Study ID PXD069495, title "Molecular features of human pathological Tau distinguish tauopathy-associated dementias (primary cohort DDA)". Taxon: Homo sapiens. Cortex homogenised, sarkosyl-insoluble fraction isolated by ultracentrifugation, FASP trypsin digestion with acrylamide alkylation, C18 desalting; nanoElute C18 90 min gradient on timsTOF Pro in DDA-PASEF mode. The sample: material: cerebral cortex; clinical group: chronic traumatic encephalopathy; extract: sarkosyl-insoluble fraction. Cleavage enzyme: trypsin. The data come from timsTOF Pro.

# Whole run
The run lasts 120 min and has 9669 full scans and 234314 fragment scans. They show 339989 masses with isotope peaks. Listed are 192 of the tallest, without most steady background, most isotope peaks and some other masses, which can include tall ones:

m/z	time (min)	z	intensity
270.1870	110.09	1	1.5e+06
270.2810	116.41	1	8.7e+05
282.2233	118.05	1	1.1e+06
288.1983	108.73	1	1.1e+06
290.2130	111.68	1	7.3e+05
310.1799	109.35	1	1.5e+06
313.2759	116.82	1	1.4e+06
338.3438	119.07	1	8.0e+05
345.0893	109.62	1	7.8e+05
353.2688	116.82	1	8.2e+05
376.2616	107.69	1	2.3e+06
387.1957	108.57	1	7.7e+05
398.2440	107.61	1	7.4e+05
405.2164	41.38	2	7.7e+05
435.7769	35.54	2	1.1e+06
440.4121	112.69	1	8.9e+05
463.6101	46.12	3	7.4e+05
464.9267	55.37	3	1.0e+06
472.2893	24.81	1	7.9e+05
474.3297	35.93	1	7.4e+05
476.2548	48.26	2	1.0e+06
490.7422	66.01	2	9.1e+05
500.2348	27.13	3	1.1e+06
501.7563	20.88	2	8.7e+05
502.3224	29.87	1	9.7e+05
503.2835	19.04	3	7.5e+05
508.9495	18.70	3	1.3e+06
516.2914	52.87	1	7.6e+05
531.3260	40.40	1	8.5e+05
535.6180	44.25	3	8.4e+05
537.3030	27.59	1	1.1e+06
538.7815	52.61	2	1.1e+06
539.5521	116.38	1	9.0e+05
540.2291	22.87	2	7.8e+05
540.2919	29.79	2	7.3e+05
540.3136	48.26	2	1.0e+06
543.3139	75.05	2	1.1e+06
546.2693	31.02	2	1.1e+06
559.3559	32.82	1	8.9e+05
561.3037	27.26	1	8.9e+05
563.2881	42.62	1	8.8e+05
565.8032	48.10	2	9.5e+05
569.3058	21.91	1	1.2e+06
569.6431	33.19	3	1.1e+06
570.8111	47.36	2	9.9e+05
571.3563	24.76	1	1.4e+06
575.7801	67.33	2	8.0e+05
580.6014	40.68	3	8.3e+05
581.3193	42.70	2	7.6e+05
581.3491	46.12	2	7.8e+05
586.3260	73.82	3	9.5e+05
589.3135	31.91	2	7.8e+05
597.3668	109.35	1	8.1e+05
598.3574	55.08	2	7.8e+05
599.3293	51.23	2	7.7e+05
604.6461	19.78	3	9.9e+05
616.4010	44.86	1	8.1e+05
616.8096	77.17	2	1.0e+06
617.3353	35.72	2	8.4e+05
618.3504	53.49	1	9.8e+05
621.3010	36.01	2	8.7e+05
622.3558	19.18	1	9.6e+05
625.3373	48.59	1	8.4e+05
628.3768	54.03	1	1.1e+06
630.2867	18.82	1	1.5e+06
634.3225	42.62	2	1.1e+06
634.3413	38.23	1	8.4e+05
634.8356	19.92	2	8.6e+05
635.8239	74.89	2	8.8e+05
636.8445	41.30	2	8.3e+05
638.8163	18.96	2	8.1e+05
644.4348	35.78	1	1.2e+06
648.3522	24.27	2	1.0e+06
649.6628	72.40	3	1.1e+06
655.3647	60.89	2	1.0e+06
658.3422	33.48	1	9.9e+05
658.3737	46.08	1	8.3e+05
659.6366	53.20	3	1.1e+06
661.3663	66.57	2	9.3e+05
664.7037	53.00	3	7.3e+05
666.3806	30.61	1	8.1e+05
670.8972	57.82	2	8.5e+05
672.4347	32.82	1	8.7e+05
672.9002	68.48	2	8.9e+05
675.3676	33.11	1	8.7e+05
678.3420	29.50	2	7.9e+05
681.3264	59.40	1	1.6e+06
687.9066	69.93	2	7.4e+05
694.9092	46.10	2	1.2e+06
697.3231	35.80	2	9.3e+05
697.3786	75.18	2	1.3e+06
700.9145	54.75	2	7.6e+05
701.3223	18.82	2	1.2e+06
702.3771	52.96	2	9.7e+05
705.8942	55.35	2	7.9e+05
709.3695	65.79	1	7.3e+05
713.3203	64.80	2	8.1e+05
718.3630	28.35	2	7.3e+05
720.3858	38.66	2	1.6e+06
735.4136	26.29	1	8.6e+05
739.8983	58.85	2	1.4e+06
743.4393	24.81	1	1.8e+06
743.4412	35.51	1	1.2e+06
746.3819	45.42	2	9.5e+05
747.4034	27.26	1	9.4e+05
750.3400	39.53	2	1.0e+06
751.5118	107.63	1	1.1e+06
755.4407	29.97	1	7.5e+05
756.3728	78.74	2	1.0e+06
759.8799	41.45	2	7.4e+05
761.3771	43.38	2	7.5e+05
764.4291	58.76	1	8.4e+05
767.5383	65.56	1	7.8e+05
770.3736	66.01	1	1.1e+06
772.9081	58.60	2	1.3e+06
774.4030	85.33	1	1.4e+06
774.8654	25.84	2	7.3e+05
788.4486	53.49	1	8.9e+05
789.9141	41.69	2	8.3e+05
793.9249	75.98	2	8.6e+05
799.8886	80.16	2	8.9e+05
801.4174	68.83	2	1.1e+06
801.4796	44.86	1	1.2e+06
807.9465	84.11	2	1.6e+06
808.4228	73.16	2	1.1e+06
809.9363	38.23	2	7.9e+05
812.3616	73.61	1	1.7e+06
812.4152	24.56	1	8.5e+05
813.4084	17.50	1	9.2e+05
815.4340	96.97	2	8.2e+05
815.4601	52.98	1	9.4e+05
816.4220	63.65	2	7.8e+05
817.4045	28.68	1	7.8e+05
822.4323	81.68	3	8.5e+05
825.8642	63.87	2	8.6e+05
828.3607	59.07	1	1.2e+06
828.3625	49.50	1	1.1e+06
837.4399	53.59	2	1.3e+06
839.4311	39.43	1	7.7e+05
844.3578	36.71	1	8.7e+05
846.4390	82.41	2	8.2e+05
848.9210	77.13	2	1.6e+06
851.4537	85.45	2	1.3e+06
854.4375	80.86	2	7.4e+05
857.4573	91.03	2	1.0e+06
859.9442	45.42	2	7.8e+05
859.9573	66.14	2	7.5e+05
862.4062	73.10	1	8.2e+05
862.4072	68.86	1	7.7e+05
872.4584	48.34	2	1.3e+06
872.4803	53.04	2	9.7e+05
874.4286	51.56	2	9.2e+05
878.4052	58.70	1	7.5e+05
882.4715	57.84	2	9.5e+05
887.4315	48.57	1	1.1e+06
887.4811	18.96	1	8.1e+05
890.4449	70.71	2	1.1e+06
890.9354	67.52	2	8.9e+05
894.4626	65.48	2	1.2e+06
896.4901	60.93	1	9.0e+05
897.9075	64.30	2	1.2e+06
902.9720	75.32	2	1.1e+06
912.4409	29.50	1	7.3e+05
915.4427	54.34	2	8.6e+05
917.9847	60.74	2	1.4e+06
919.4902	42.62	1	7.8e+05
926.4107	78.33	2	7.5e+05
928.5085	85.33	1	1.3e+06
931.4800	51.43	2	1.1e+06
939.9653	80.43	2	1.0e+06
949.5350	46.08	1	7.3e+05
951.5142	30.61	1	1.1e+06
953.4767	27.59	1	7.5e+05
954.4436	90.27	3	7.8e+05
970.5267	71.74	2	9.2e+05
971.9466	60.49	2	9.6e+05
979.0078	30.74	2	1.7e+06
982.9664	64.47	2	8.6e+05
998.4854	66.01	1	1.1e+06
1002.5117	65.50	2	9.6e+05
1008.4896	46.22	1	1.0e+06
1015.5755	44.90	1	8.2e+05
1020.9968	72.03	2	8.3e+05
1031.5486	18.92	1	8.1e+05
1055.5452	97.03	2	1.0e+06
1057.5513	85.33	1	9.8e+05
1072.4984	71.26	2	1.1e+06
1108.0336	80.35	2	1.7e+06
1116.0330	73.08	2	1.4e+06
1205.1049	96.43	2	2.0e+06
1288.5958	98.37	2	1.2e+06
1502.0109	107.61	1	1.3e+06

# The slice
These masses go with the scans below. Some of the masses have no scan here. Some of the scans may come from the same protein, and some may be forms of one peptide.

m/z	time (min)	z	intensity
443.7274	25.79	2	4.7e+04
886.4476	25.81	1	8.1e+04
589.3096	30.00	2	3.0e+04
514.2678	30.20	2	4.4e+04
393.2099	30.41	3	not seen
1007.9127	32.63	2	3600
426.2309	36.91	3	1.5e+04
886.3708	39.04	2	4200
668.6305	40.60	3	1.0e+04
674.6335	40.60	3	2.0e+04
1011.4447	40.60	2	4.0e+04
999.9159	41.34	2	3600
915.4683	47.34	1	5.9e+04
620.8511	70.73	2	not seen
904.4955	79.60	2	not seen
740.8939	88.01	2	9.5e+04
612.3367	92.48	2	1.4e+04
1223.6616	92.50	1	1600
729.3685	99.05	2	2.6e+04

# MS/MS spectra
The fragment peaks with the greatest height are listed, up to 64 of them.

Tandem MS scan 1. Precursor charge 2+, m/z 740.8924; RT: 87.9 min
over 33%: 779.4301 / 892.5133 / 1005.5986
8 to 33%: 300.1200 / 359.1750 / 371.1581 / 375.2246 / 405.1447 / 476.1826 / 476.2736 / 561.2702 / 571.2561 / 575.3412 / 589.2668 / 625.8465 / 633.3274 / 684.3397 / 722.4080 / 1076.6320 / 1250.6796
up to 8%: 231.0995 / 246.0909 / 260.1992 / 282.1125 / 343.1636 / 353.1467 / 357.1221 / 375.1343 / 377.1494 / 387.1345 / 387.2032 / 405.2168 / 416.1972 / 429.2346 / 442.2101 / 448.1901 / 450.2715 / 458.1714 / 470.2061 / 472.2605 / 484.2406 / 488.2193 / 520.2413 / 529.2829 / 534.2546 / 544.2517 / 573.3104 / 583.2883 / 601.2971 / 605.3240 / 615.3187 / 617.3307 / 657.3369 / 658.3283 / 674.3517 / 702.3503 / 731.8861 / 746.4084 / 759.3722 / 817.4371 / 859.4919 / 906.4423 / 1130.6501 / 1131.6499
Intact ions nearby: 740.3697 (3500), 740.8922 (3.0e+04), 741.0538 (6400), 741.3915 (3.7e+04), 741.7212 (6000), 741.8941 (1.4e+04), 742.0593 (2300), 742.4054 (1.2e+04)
Matches:
- TEC(pam)ALLGFVTDLK (near certain)
Marked peaks: b2 at 231.0995 | int C(pam)A at 246.0909 | y2 at 260.1992 | int EC(pam)A-H2O at 357.1221 | int C(pam)AL at 359.1750 | int EC(pam)A at 375.1343 | y3 at 375.2246 | a3 at 377.1494 | b3-H2O at 387.1345 | b3 at 405.1447 | int GFVT at 405.2168 | int VTDL at 429.2346 | a4 at 448.1901 | b4-H2O at 458.1714 | int C(pam)ALL at 472.2605 | b4 at 476.1826 | y4 at 476.2736 | int EC(pam)AL at 488.2193 | a5 at 561.2702 | b5-H2O at 571.2561 | y5 at 575.3412 | b5 at 589.2668 | y11-NH3++ at 617.3307 | y11++ at 625.8465 | a6 at 674.3517 | b6-H2O at 684.3397 | b6 at 702.3503 | y6 at 722.4080 | precursor-H2O++ at 731.8861 | b7 at 759.3722 | y7 at 779.4301 | y8 at 892.5133 | b8 at 906.4423 | y9 at 1005.5986 | y10 at 1076.6320 | y11 at 1250.6796

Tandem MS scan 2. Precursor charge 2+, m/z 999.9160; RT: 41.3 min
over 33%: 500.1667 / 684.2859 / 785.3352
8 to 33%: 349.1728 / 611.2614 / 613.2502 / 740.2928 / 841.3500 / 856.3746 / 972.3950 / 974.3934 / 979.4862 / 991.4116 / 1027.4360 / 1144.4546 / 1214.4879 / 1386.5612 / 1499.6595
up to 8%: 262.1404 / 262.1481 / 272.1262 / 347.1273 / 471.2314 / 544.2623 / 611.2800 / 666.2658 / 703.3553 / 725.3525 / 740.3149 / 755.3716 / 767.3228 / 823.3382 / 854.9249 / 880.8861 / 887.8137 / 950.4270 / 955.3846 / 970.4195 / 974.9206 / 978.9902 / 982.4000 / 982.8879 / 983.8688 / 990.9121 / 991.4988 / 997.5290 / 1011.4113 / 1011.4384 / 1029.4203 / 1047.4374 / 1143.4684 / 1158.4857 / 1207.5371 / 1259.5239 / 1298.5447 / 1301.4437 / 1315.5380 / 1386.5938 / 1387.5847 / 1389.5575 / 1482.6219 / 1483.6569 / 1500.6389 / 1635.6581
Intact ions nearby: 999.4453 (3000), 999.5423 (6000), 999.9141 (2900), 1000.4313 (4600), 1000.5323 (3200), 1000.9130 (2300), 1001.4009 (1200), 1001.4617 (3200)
Matches:
- HLDAC(pam)ETMGNATAIC(triox)SDK (very likely)
Marked peaks: y2 at 262.1404 | y3 at 349.1728 | y4 at 500.1667 | b5 at 611.2614 | y5 at 613.2502 | y6 at 684.2859 | b6 at 740.2928 | y7-H2O at 767.3228 | y7 at 785.3352 | b7-H2O at 823.3382 | b7 at 841.3500 | y8 at 856.3746 | y9 at 970.4195 | b8 at 972.3950 | precursor-H2O++ at 990.9121 | precursor-NH3++ at 991.4116 | b9-H2O at 1011.4113 | y10 at 1027.4360 | b9 at 1029.4203 | b10 at 1143.4684 | y11 at 1158.4857 | b11 at 1214.4879 | y12 at 1259.5239 | b12 at 1315.5380 | b13 at 1386.5938 | b14-NH3 at 1482.6219 | b14 at 1499.6595

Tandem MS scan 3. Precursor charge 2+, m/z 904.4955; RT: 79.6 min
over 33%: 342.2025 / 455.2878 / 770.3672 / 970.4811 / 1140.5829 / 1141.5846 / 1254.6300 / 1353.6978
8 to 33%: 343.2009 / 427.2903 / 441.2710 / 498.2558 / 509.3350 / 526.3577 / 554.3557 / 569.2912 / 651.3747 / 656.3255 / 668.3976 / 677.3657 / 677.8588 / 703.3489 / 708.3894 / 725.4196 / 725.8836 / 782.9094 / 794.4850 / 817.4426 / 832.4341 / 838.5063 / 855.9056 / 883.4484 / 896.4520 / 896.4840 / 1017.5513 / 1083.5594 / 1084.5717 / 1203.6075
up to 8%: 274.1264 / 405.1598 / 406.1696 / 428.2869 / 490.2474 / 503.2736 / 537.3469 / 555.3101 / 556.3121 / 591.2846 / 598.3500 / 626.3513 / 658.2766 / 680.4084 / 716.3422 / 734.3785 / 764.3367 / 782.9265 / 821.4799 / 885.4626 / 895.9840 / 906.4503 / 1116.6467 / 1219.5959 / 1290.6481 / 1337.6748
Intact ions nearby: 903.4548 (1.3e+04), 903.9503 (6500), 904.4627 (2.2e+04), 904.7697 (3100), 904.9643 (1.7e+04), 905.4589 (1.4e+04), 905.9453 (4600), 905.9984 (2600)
Matches:
- LDLIVNGISINSAYTSK (near certain)
Marked peaks: b3 at 342.2025 | a4 at 427.2903 | int DLIV at 441.2710 | b4 at 455.2878 | y4 at 498.2558 | a5 at 526.3577 | b5 at 554.3557 | y5 at 569.2912 | b6-NH3 at 651.3747 | y6 at 656.3255 | b6 at 668.3976 | b7-NH3 at 708.3894 | b7 at 725.4196 | y7 at 770.3672 | b8-NH3 at 821.4799 | b8 at 838.5063 | y8 at 883.4484 | precursor-NH3++ at 895.9840 | precursor-NH3++ isotope at 896.4840 | y9 at 970.4811 | y10 at 1083.5594 | y11 at 1140.5829 | y11 isotope at 1141.5846 | y12 at 1254.6300 | y13 at 1353.6978

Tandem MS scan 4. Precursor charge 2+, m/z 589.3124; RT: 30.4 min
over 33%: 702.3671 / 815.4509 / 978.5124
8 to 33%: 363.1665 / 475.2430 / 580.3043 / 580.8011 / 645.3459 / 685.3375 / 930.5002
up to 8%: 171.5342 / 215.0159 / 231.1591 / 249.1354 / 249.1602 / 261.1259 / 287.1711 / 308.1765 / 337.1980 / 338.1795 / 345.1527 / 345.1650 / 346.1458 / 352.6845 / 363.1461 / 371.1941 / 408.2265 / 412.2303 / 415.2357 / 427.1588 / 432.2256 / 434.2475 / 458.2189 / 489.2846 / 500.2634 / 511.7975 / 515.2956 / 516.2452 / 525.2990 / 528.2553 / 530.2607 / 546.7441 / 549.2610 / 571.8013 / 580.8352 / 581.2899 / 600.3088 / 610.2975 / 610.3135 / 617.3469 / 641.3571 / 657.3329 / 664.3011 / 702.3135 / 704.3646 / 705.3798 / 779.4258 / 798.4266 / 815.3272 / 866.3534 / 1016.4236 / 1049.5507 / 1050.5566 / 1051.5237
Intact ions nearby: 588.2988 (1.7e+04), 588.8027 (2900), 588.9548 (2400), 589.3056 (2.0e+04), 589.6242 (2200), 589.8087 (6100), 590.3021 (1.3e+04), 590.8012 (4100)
Matches:
- QAYIGGIHYR (near certain)
Marked peaks: y2 at 338.1795 | b3-H2O at 345.1527 | b3 at 363.1665 | y7++ at 408.2265 | y3-NH3 at 458.2189 | y3 at 475.2430 | b5-NH3 at 516.2452 | precursor-H2O++ at 580.3043 | precursor-NH3++ at 580.8011 | y5 at 645.3459 | y6-NH3 at 685.3375 | y6 at 702.3671 | y7-NH3 at 798.4266 | y7 at 815.4509 | y8 at 978.5124 | y9 at 1049.5507 | y9 isotope at 1050.5566

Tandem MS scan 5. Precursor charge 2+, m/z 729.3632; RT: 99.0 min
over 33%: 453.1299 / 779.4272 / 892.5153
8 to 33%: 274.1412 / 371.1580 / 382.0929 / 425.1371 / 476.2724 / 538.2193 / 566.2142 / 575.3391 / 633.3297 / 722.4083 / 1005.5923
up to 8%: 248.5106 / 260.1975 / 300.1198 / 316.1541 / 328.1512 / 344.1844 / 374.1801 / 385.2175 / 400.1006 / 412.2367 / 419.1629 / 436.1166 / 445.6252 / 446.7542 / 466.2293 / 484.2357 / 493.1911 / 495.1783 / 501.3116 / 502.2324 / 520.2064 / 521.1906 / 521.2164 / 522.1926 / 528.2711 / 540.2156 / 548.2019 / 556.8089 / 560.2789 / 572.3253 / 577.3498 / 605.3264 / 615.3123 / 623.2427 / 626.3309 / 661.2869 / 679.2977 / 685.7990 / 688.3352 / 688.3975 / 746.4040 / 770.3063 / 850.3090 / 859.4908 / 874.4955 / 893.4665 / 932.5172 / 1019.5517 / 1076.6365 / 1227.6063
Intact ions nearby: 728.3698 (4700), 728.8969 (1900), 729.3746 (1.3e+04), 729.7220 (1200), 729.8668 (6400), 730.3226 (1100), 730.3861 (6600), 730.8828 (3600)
Compared with scan 1, the neutral mass is about 23.06 Da lighter. Shared peaks include that scan's y2, y4, y5, y6, y7, y8, y9 and y10. Shifted by that mass: scan 1's b3 to 382.0929, b4 to 453.1299, b5 to 566.2142, b6 to 679.2977.
Matches:
- TEC(triox)ALLGFVTDLK (very likely)
Marked peaks: y2 at 260.1975 | b3 at 382.0929 | a4 at 425.1371 | b4 at 453.1299 | y4 at 476.2724 | a5 at 538.2193 | b5-H2O at 548.2019 | b5 at 566.2142 | y5 at 575.3391 | b6-H2O at 661.2869 | b6 at 679.2977 | y6 at 722.4083 | y7 at 779.4272 | y8 at 892.5153 | y9 at 1005.5923 | y10 at 1076.6365

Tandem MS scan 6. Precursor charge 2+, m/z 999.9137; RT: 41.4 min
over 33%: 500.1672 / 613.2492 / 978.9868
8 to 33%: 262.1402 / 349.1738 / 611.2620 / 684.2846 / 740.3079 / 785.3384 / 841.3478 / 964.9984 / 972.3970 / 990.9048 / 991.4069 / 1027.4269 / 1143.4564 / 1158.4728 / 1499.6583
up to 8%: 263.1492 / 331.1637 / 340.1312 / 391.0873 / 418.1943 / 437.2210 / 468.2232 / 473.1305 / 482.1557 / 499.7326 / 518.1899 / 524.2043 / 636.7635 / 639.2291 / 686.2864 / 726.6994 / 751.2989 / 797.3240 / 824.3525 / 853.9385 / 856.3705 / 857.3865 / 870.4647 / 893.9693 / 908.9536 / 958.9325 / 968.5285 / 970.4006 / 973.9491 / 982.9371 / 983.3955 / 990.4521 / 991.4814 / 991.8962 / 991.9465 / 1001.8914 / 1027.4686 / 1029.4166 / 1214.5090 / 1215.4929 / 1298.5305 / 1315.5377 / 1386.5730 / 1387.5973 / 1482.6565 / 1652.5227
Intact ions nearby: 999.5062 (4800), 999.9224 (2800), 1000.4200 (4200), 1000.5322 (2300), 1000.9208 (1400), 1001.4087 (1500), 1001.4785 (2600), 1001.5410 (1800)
The same precursor as scan 2 and at about the same time. Recurring here: scan 2's y4, y5, y6, y7, y8, y9, y10 and y11.
Matches:
- HLDAC(pam)ETMGNATAIC(triox)SDK (very likely)
Marked peaks: y2 at 262.1402 | y3-H2O at 331.1637 | y3 at 349.1738 | b4 at 437.2210 | y4-H2O at 482.1557 | y4 at 500.1672 | b5 at 611.2620 | y5 at 613.2492 | y6 at 684.2846 | y13-NH3++ at 686.2864 | b6 at 740.3079 | y7 at 785.3384 | b7 at 841.3478 | y8 at 856.3705 | y9 at 970.4006 | b8 at 972.3970 | precursor-H2O++ at 990.9048 | precursor-NH3++ at 991.4069 | y10 at 1027.4269 | b9 at 1029.4166 | b10 at 1143.4564 | y11 at 1158.4728 | b11 at 1214.5090 | b12-NH3 at 1298.5305 | b12 at 1315.5377 | b13 at 1386.5730 | b14-NH3 at 1482.6565 | b14 at 1499.6583

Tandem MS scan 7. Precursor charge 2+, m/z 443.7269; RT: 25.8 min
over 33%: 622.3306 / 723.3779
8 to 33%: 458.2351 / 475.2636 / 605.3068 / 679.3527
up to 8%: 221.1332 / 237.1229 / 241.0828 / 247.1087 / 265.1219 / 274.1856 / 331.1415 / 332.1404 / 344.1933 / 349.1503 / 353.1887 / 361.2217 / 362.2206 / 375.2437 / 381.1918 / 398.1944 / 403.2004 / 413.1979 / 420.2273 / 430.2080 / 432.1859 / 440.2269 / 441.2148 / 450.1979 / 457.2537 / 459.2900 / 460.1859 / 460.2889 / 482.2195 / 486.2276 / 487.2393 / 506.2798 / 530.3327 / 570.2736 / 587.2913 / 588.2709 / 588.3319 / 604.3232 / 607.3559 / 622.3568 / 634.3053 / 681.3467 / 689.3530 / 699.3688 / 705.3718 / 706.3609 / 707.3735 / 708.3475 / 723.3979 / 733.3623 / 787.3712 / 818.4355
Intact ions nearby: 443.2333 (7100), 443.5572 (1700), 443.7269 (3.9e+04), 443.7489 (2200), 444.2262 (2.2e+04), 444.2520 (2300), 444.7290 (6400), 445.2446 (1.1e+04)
Matches:
- YTFNSVR (near certain)
Marked peaks: a2 at 237.1229 | b2-H2O at 247.1087 | b2 at 265.1219 | y2 at 274.1856 | int FNS-H2O at 331.1415 | y3-NH3 at 344.1933 | int FNS at 349.1503 | y6-H2O++ at 353.1887 | y3 at 361.2217 | int TFNS at 450.1979 | y4-H2O at 457.2537 | y4-NH3 at 458.2351 | y4 at 475.2636 | y5-H2O at 604.3232 | y5-NH3 at 605.3068 | y5 at 622.3306 | y6-H2O at 705.3718 | y6-NH3 at 706.3609 | y6 at 723.3779

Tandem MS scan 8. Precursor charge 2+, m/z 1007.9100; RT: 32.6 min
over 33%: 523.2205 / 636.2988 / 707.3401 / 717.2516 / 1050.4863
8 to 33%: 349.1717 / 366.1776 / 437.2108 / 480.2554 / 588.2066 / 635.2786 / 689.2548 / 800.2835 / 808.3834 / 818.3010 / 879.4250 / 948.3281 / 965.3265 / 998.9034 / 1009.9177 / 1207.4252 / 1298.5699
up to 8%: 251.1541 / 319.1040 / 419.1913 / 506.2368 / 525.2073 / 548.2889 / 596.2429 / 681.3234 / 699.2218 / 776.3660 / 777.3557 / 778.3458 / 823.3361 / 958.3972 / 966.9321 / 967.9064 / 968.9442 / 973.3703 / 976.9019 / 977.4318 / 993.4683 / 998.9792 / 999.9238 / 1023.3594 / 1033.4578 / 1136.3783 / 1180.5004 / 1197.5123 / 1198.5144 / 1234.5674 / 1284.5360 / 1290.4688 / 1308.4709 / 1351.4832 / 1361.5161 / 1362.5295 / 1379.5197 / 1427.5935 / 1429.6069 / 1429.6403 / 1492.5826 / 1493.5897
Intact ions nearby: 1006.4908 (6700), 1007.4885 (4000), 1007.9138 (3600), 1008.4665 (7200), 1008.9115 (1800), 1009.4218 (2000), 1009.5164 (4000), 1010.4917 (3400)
Matches:
- HLDAC(triox)ETM(ox)GNATAIC(pam)SDK (very likely)
Marked peaks: b2 at 251.1541 | int M(ox)GN at 319.1040 | y3 at 349.1717 | b3 at 366.1776 | b4 at 437.2108 | y4 at 523.2205 | b5 at 588.2066 | y5 at 636.2988 | a6 at 689.2548 | y6 at 707.3401 | b6 at 717.2516 | b7-H2O at 800.2835 | y7 at 808.3834 | b7 at 818.3010 | y8 at 879.4250 | b8 at 965.3265 | y9 at 993.4683 | precursor-H2O++ at 998.9034 | y10-NH3 at 1033.4578 | y10 at 1050.4863 | b10 at 1136.3783 | y11-NH3 at 1180.5004 | y11 at 1197.5123 | y11 isotope at 1198.5144 | b11 at 1207.4252 | y12-CH4SO at 1234.5674 | b12-H2O at 1290.4688 | y12 at 1298.5699 | b12 at 1308.4709 | b13-H2O at 1361.5161 | b13-H2O isotope at 1362.5295 | b13 at 1379.5197 | y13 at 1427.5935 | b14 at 1492.5826 | b14 isotope at 1493.5897

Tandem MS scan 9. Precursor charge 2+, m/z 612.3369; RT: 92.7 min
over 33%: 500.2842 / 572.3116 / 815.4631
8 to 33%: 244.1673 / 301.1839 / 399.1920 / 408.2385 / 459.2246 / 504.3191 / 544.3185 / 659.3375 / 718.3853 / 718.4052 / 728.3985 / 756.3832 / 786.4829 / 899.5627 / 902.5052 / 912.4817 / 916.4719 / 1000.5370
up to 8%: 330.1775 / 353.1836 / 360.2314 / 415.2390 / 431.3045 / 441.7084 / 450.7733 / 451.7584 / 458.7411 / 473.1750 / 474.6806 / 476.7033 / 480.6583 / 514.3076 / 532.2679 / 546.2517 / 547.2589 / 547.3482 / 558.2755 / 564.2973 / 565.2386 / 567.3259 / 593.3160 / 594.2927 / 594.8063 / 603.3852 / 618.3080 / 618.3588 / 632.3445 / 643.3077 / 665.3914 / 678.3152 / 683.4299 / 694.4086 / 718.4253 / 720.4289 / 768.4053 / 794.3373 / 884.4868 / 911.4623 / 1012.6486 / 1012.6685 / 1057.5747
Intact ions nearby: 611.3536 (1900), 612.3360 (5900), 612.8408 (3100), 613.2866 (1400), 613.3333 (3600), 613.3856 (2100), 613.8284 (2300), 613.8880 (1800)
Matches:
- (pyro)-QIPSPDVFLPK (near certain)
Marked peaks: y2 at 244.1673 | int VFL at 360.2314 | int SPDV at 399.1920 | y7++ at 408.2385 | y8++ at 451.7584 | int PDVF at 459.2246 | y9++ at 500.2842 | y4 at 504.3191 | int PDVFL at 572.3116 | y5 at 603.3852 | int PSPDVF at 643.3077 | y6 at 718.4052 | y7 at 815.4631 | y8-H2O at 884.4868 | y8 at 902.5052

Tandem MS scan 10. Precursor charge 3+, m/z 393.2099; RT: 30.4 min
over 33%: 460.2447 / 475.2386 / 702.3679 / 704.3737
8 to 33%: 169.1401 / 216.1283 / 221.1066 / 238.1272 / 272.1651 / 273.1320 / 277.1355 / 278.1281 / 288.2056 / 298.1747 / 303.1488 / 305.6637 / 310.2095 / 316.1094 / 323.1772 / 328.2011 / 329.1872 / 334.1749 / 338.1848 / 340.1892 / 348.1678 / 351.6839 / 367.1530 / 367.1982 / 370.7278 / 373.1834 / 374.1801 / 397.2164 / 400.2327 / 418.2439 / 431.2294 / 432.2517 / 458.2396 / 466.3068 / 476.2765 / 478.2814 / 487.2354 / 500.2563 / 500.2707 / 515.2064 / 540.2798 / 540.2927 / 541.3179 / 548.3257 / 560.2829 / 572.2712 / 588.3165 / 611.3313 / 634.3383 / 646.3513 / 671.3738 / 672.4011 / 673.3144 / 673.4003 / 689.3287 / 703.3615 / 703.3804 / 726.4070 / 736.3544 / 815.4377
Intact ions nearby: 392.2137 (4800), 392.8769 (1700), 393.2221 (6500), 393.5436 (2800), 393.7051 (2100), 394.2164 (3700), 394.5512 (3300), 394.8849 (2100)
Same neutral mass as scan 4, at another charge and at about the same time. The peaks in common include scan 4's y2, y3, y6 and y7.
Matches:
- QAYIGGIHYR (near certain)
Marked peaks: y3++ at 238.1272 | y5++ at 323.1772 | int YIG at 334.1749 | y2 at 338.1848 | y6++ at 351.6839 | b4-H2O at 458.2396 | y3 at 475.2386 | y4 at 588.3165 | y6 at 702.3679 | b7 at 703.3804 | y7 at 815.4377

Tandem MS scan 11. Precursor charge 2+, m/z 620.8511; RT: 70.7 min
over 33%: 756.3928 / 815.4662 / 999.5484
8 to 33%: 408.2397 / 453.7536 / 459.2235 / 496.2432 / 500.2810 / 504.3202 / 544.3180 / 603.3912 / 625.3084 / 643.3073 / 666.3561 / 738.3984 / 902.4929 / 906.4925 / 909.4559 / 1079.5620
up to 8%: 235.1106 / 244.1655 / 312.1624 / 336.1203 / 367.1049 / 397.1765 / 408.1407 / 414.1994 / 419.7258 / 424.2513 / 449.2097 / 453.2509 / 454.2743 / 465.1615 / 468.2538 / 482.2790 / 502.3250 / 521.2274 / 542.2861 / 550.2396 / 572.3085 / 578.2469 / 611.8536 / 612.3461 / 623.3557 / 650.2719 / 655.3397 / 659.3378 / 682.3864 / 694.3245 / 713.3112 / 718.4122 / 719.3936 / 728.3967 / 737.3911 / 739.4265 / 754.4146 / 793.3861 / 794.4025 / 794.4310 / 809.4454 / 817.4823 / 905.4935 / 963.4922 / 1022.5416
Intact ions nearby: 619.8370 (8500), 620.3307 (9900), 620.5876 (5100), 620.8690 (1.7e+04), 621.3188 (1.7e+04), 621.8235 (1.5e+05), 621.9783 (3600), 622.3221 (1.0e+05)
Relative to scan 9, this peptide measures about 17.03 Da heavier. The peaks in common include that scan's y2, y4, y5, y6, y7, y7++, y8 and y9++.
Matches:
- QIPSPDVFLPK (near certain)
Marked peaks: y2 at 244.1655 | y7++ at 408.2397 | int PDVF at 459.2235 | int PSPDV at 496.2432 | y9++ at 500.2810 | y4 at 504.3202 | int PDVFL at 572.3085 | y5 at 603.3912 | precursor-H2O++ at 611.8536 | precursor-NH3++ at 612.3461 | int PSPDVF at 643.3073 | y6 at 718.4122 | b7 at 737.3911 | y7 at 815.4662 | y8 at 902.4929 | y9 at 999.5484
Apparently also in the isolation window: YGIDEYLELK [z=2] - y4 at 502.3250 | b5 at 578.2469 | y6 at 794.4310 | y7 at 909.4559 | y8 at 1022.5416 | y9 at 1079.5620

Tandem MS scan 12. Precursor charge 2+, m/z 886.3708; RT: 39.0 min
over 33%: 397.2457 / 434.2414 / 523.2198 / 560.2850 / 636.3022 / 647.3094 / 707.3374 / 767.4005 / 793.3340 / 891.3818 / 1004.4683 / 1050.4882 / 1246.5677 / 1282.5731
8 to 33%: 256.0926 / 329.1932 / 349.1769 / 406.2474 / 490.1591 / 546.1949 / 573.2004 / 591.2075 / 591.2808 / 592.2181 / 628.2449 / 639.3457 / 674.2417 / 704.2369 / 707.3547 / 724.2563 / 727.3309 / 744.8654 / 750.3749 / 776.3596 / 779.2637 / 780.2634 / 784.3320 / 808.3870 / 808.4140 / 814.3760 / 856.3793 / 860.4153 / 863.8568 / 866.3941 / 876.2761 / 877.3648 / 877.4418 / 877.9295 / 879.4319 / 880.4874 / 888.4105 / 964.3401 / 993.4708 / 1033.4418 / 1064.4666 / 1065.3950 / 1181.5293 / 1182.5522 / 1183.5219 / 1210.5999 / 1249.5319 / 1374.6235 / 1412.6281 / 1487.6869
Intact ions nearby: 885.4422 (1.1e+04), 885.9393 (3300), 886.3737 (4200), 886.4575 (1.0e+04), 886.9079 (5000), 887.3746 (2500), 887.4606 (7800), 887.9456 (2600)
Compared with scan 8, this peptide measures about 243.08 Da lighter. Recurring here: that scan's y3, y4, y5, y6, y7, y8, y9 and y10. Shifted by that mass: scan 8's b11 to 964.3401 (b9 here), b12 to 1065.3950 (b10 here), b14 to 1249.5319 (b12 here).
Matches:
- DAC(pam)ETMGNATAIC(pam)SDK (near certain)
Marked peaks: y3 at 349.1769 | b4 at 490.1591 | y4 at 523.2198 | b5-H2O at 573.2004 | b5 at 591.2075 | y5 at 636.3022 | b6-H2O at 704.2369 | y6 at 707.3374 | b7 at 779.2637 | y14-H2O++ at 784.3320 | y14++ at 793.3340 | y7 at 808.3870 | b8-NH3 at 876.2761 | precursor-H2O++ at 877.3648 | y8 at 879.4319 | b9 at 964.3401 | y9 at 993.4708 | y10 at 1050.4882 | b10 at 1065.3950 | y11 at 1181.5293 | b12 at 1249.5319 | y12 at 1282.5731

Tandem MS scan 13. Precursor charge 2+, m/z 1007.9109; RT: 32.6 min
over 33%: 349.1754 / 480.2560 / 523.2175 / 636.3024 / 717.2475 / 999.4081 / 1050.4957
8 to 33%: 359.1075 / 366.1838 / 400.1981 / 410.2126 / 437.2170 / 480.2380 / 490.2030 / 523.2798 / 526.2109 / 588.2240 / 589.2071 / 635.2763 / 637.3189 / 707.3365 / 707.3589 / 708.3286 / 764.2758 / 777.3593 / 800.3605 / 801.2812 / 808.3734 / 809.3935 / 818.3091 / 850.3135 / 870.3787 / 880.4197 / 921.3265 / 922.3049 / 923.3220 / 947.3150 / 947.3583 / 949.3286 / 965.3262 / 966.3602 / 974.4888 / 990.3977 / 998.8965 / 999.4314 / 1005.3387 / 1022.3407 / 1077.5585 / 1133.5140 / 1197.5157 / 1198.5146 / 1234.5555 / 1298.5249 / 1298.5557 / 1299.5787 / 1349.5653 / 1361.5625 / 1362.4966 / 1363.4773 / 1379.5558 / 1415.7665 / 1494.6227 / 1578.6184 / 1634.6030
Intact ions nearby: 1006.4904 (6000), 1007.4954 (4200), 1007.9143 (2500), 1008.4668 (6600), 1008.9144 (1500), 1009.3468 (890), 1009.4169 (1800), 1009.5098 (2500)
The same precursor as scan 8 and at about the same time. Shared peaks include that scan's y3, y4, y5, y6, y7, y10, y11 and y12.
Matches:
- HLDAC(triox)ETM(ox)GNATAIC(pam)SDK (very likely)
Marked peaks: y3 at 349.1754 | b3 at 366.1838 | b4 at 437.2170 | y4 at 523.2175 | y5 at 636.3024 | y6 at 707.3365 | b6 at 717.2475 | y7 at 808.3734 | b7 at 818.3091 | b8-H2O at 947.3150 | b8 at 965.3262 | precursor-H2O++ at 998.8965 | precursor-NH3++ at 999.4081 | b9 at 1022.3407 | y10 at 1050.4957 | y11 at 1197.5157 | y11 isotope at 1198.5146 | y12 at 1298.5557 | b13-NH3 at 1362.4966 | y14 at 1578.6184

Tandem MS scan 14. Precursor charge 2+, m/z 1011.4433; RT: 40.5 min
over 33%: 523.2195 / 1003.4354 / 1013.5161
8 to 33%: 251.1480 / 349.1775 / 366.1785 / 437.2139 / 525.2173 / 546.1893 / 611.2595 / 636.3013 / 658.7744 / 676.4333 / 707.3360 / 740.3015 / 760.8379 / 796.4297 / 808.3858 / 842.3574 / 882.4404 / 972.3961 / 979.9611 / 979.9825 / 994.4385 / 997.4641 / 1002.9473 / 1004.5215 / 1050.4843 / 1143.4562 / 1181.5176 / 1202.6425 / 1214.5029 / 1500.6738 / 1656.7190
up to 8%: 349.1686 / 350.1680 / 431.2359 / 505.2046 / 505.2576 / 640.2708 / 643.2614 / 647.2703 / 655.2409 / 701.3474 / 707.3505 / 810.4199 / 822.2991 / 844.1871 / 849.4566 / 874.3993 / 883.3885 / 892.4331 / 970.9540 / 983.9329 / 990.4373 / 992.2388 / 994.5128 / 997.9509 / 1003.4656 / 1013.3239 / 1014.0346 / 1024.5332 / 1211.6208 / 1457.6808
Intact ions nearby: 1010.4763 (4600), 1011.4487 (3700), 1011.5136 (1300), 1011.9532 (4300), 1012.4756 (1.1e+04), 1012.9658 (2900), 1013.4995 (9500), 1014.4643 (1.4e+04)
Relative to scan 2, this peptide measures about 23.05 Da heavier. Shared peaks include scan 2's b5, b6, b8, b10, b11 and y3. Shifted by that mass: that scan's y4 to 523.2195, y5 to 636.3013, y6 to 707.3360, y7 to 808.3858, y10 to 1050.4843.
Matches:
- HLDAC(pam)ETMGNATAIC(pam)SDK (near certain)
Marked peaks: b2 at 251.1480 | y3 at 349.1686 | b3 at 366.1785 | b4 at 437.2139 | y4-H2O at 505.2046 | y4 at 523.2195 | b5 at 611.2595 | y5 at 636.3013 | y6 at 707.3360 | b6 at 740.3015 | y7 at 808.3858 | b8 at 972.3961 | y10 at 1050.4843 | b10 at 1143.4562 | y11 at 1181.5176 | b11 at 1214.5029 | y15 at 1656.7190

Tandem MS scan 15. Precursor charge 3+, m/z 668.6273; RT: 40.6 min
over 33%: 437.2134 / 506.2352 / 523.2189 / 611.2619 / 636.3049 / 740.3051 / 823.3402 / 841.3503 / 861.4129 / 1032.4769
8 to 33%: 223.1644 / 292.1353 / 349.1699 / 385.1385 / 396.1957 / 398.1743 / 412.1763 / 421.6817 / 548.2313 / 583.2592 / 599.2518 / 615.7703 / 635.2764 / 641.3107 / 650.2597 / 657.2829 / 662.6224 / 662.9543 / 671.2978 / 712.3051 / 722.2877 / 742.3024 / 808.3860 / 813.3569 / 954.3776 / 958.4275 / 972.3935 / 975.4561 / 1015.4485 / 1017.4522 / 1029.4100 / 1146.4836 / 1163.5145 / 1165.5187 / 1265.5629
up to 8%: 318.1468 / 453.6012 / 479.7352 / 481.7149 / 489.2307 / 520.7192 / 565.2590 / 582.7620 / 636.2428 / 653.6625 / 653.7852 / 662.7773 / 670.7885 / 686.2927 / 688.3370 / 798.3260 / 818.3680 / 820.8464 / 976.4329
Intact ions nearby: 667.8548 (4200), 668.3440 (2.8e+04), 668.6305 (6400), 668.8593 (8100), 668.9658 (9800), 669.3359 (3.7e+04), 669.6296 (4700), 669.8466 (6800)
Matches:
- HLDAC(pam)ETMGNAT(-h2o)AIC(pam)SDK (long shot)
Marked peaks: y3 at 349.1699 | b7-H2O++ at 412.1763 | b4 at 437.2134 | y4 at 523.2189 | b5 at 611.2619 | y5 at 636.3049 | precursor-H2O+++ at 662.6224 | precursor-NH3+++ at 662.9543 | a6 at 712.3051 | b6-H2O at 722.2877 | b6 at 740.3051 | a7 at 813.3569 | b7-H2O at 823.3402 | b7 at 841.3503 | y8 at 861.4129 | b8-H2O at 954.3776 | y9-NH3 at 958.4275 | b8 at 972.3935 | y9 at 975.4561 | y10-NH3 at 1015.4485 | b9 at 1029.4100 | y10 at 1032.4769 | y11-NH3 at 1146.4836 | y11 at 1163.5145

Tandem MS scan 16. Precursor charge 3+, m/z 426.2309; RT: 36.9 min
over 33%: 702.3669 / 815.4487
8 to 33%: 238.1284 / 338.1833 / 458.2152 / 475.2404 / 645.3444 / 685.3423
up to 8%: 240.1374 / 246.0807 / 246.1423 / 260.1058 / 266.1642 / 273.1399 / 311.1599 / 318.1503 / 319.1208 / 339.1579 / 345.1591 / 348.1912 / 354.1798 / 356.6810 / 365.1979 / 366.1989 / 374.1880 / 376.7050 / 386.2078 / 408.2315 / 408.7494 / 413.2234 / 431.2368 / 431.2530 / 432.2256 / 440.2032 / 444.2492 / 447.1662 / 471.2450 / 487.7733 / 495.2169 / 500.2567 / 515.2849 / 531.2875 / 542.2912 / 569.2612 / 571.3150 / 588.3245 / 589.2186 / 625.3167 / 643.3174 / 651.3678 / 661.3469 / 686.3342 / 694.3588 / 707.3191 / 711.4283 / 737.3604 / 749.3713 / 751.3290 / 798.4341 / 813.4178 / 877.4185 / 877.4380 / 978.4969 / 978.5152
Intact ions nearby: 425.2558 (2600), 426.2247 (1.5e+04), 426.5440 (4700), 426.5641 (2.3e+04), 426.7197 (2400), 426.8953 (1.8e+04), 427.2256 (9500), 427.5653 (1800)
Against scan 4, this peptide measures about 99.06 Da heavier. Recurring here: scan 4's y2, y3, y5, y6, y7, y7++ and y8.
Matches:
- VQAYIGGIHYR (near certain)
Marked peaks: y3++ at 238.1284 | y2 at 338.1833 | int AYI at 348.1912 | y7++ at 408.2315 | y3-NH3 at 458.2152 | y3 at 475.2404 | y4 at 588.3245 | y5 at 645.3444 | y6-NH3 at 685.3423 | y6 at 702.3669 | y7-NH3 at 798.4341 | y7 at 815.4487 | y8 at 978.5152

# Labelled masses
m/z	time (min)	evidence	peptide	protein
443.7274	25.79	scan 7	YTFNSVR	ATP2B4 (or a close relative)
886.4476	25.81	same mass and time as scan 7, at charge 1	YTFNSVR	ATP2B4 (or a close relative)
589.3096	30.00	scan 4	QAYIGGIHYR	ATP2B4
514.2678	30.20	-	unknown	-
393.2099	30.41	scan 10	QAYIGGIHYR	ATP2B4
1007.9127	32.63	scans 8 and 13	HLDAC(triox)ETM(ox)GNATAIC(pam)SDK	ATP2B4 (or a close relative)
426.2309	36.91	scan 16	VQAYIGGIHYR	ATP2B4
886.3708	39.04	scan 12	DAC(pam)ETMGNATAIC(pam)SDK	ATP2B4 (or a close relative)
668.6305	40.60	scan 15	HLDAC(pam)ETMGNAT(-h2o)AIC(pam)SDK (only a guess)	ATP2B4 (or a close relative), if the peptide is right
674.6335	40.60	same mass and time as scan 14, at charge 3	HLDAC(pam)ETMGNATAIC(pam)SDK	ATP2B4 (or a close relative)
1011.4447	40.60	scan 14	HLDAC(pam)ETMGNATAIC(pam)SDK	ATP2B4 (or a close relative)
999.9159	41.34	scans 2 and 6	HLDAC(pam)ETMGNATAIC(triox)SDK	ATP2B4 (or a close relative)
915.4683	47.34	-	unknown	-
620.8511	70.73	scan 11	QIPSPDVFLPK	ATP2B4
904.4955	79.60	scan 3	LDLIVNGISINSAYTSK	ATP2B4
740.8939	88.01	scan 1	TEC(pam)ALLGFVTDLK	ATP2B4
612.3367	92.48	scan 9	(pyro)-QIPSPDVFLPK	ATP2B4
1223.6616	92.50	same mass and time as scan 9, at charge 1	(pyro)-QIPSPDVFLPK	ATP2B4
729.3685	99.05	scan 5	TEC(triox)ALLGFVTDLK	ATP2B4

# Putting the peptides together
- Scans 1, 2, 3, 4, 5, 6, 7, 8, 9, 10, 11, 12, 13, 14 and 16: 8 peptides of Plasma membrane calcium-transporting ATPase 4 (ATP2B4, P23634). These scans cover residues 449-466, 478-499, 501-517, 535-547 and 566-572 of its 1241 residues. 3 of the peptides could also come from a close relative. Scan 15 may belong here too.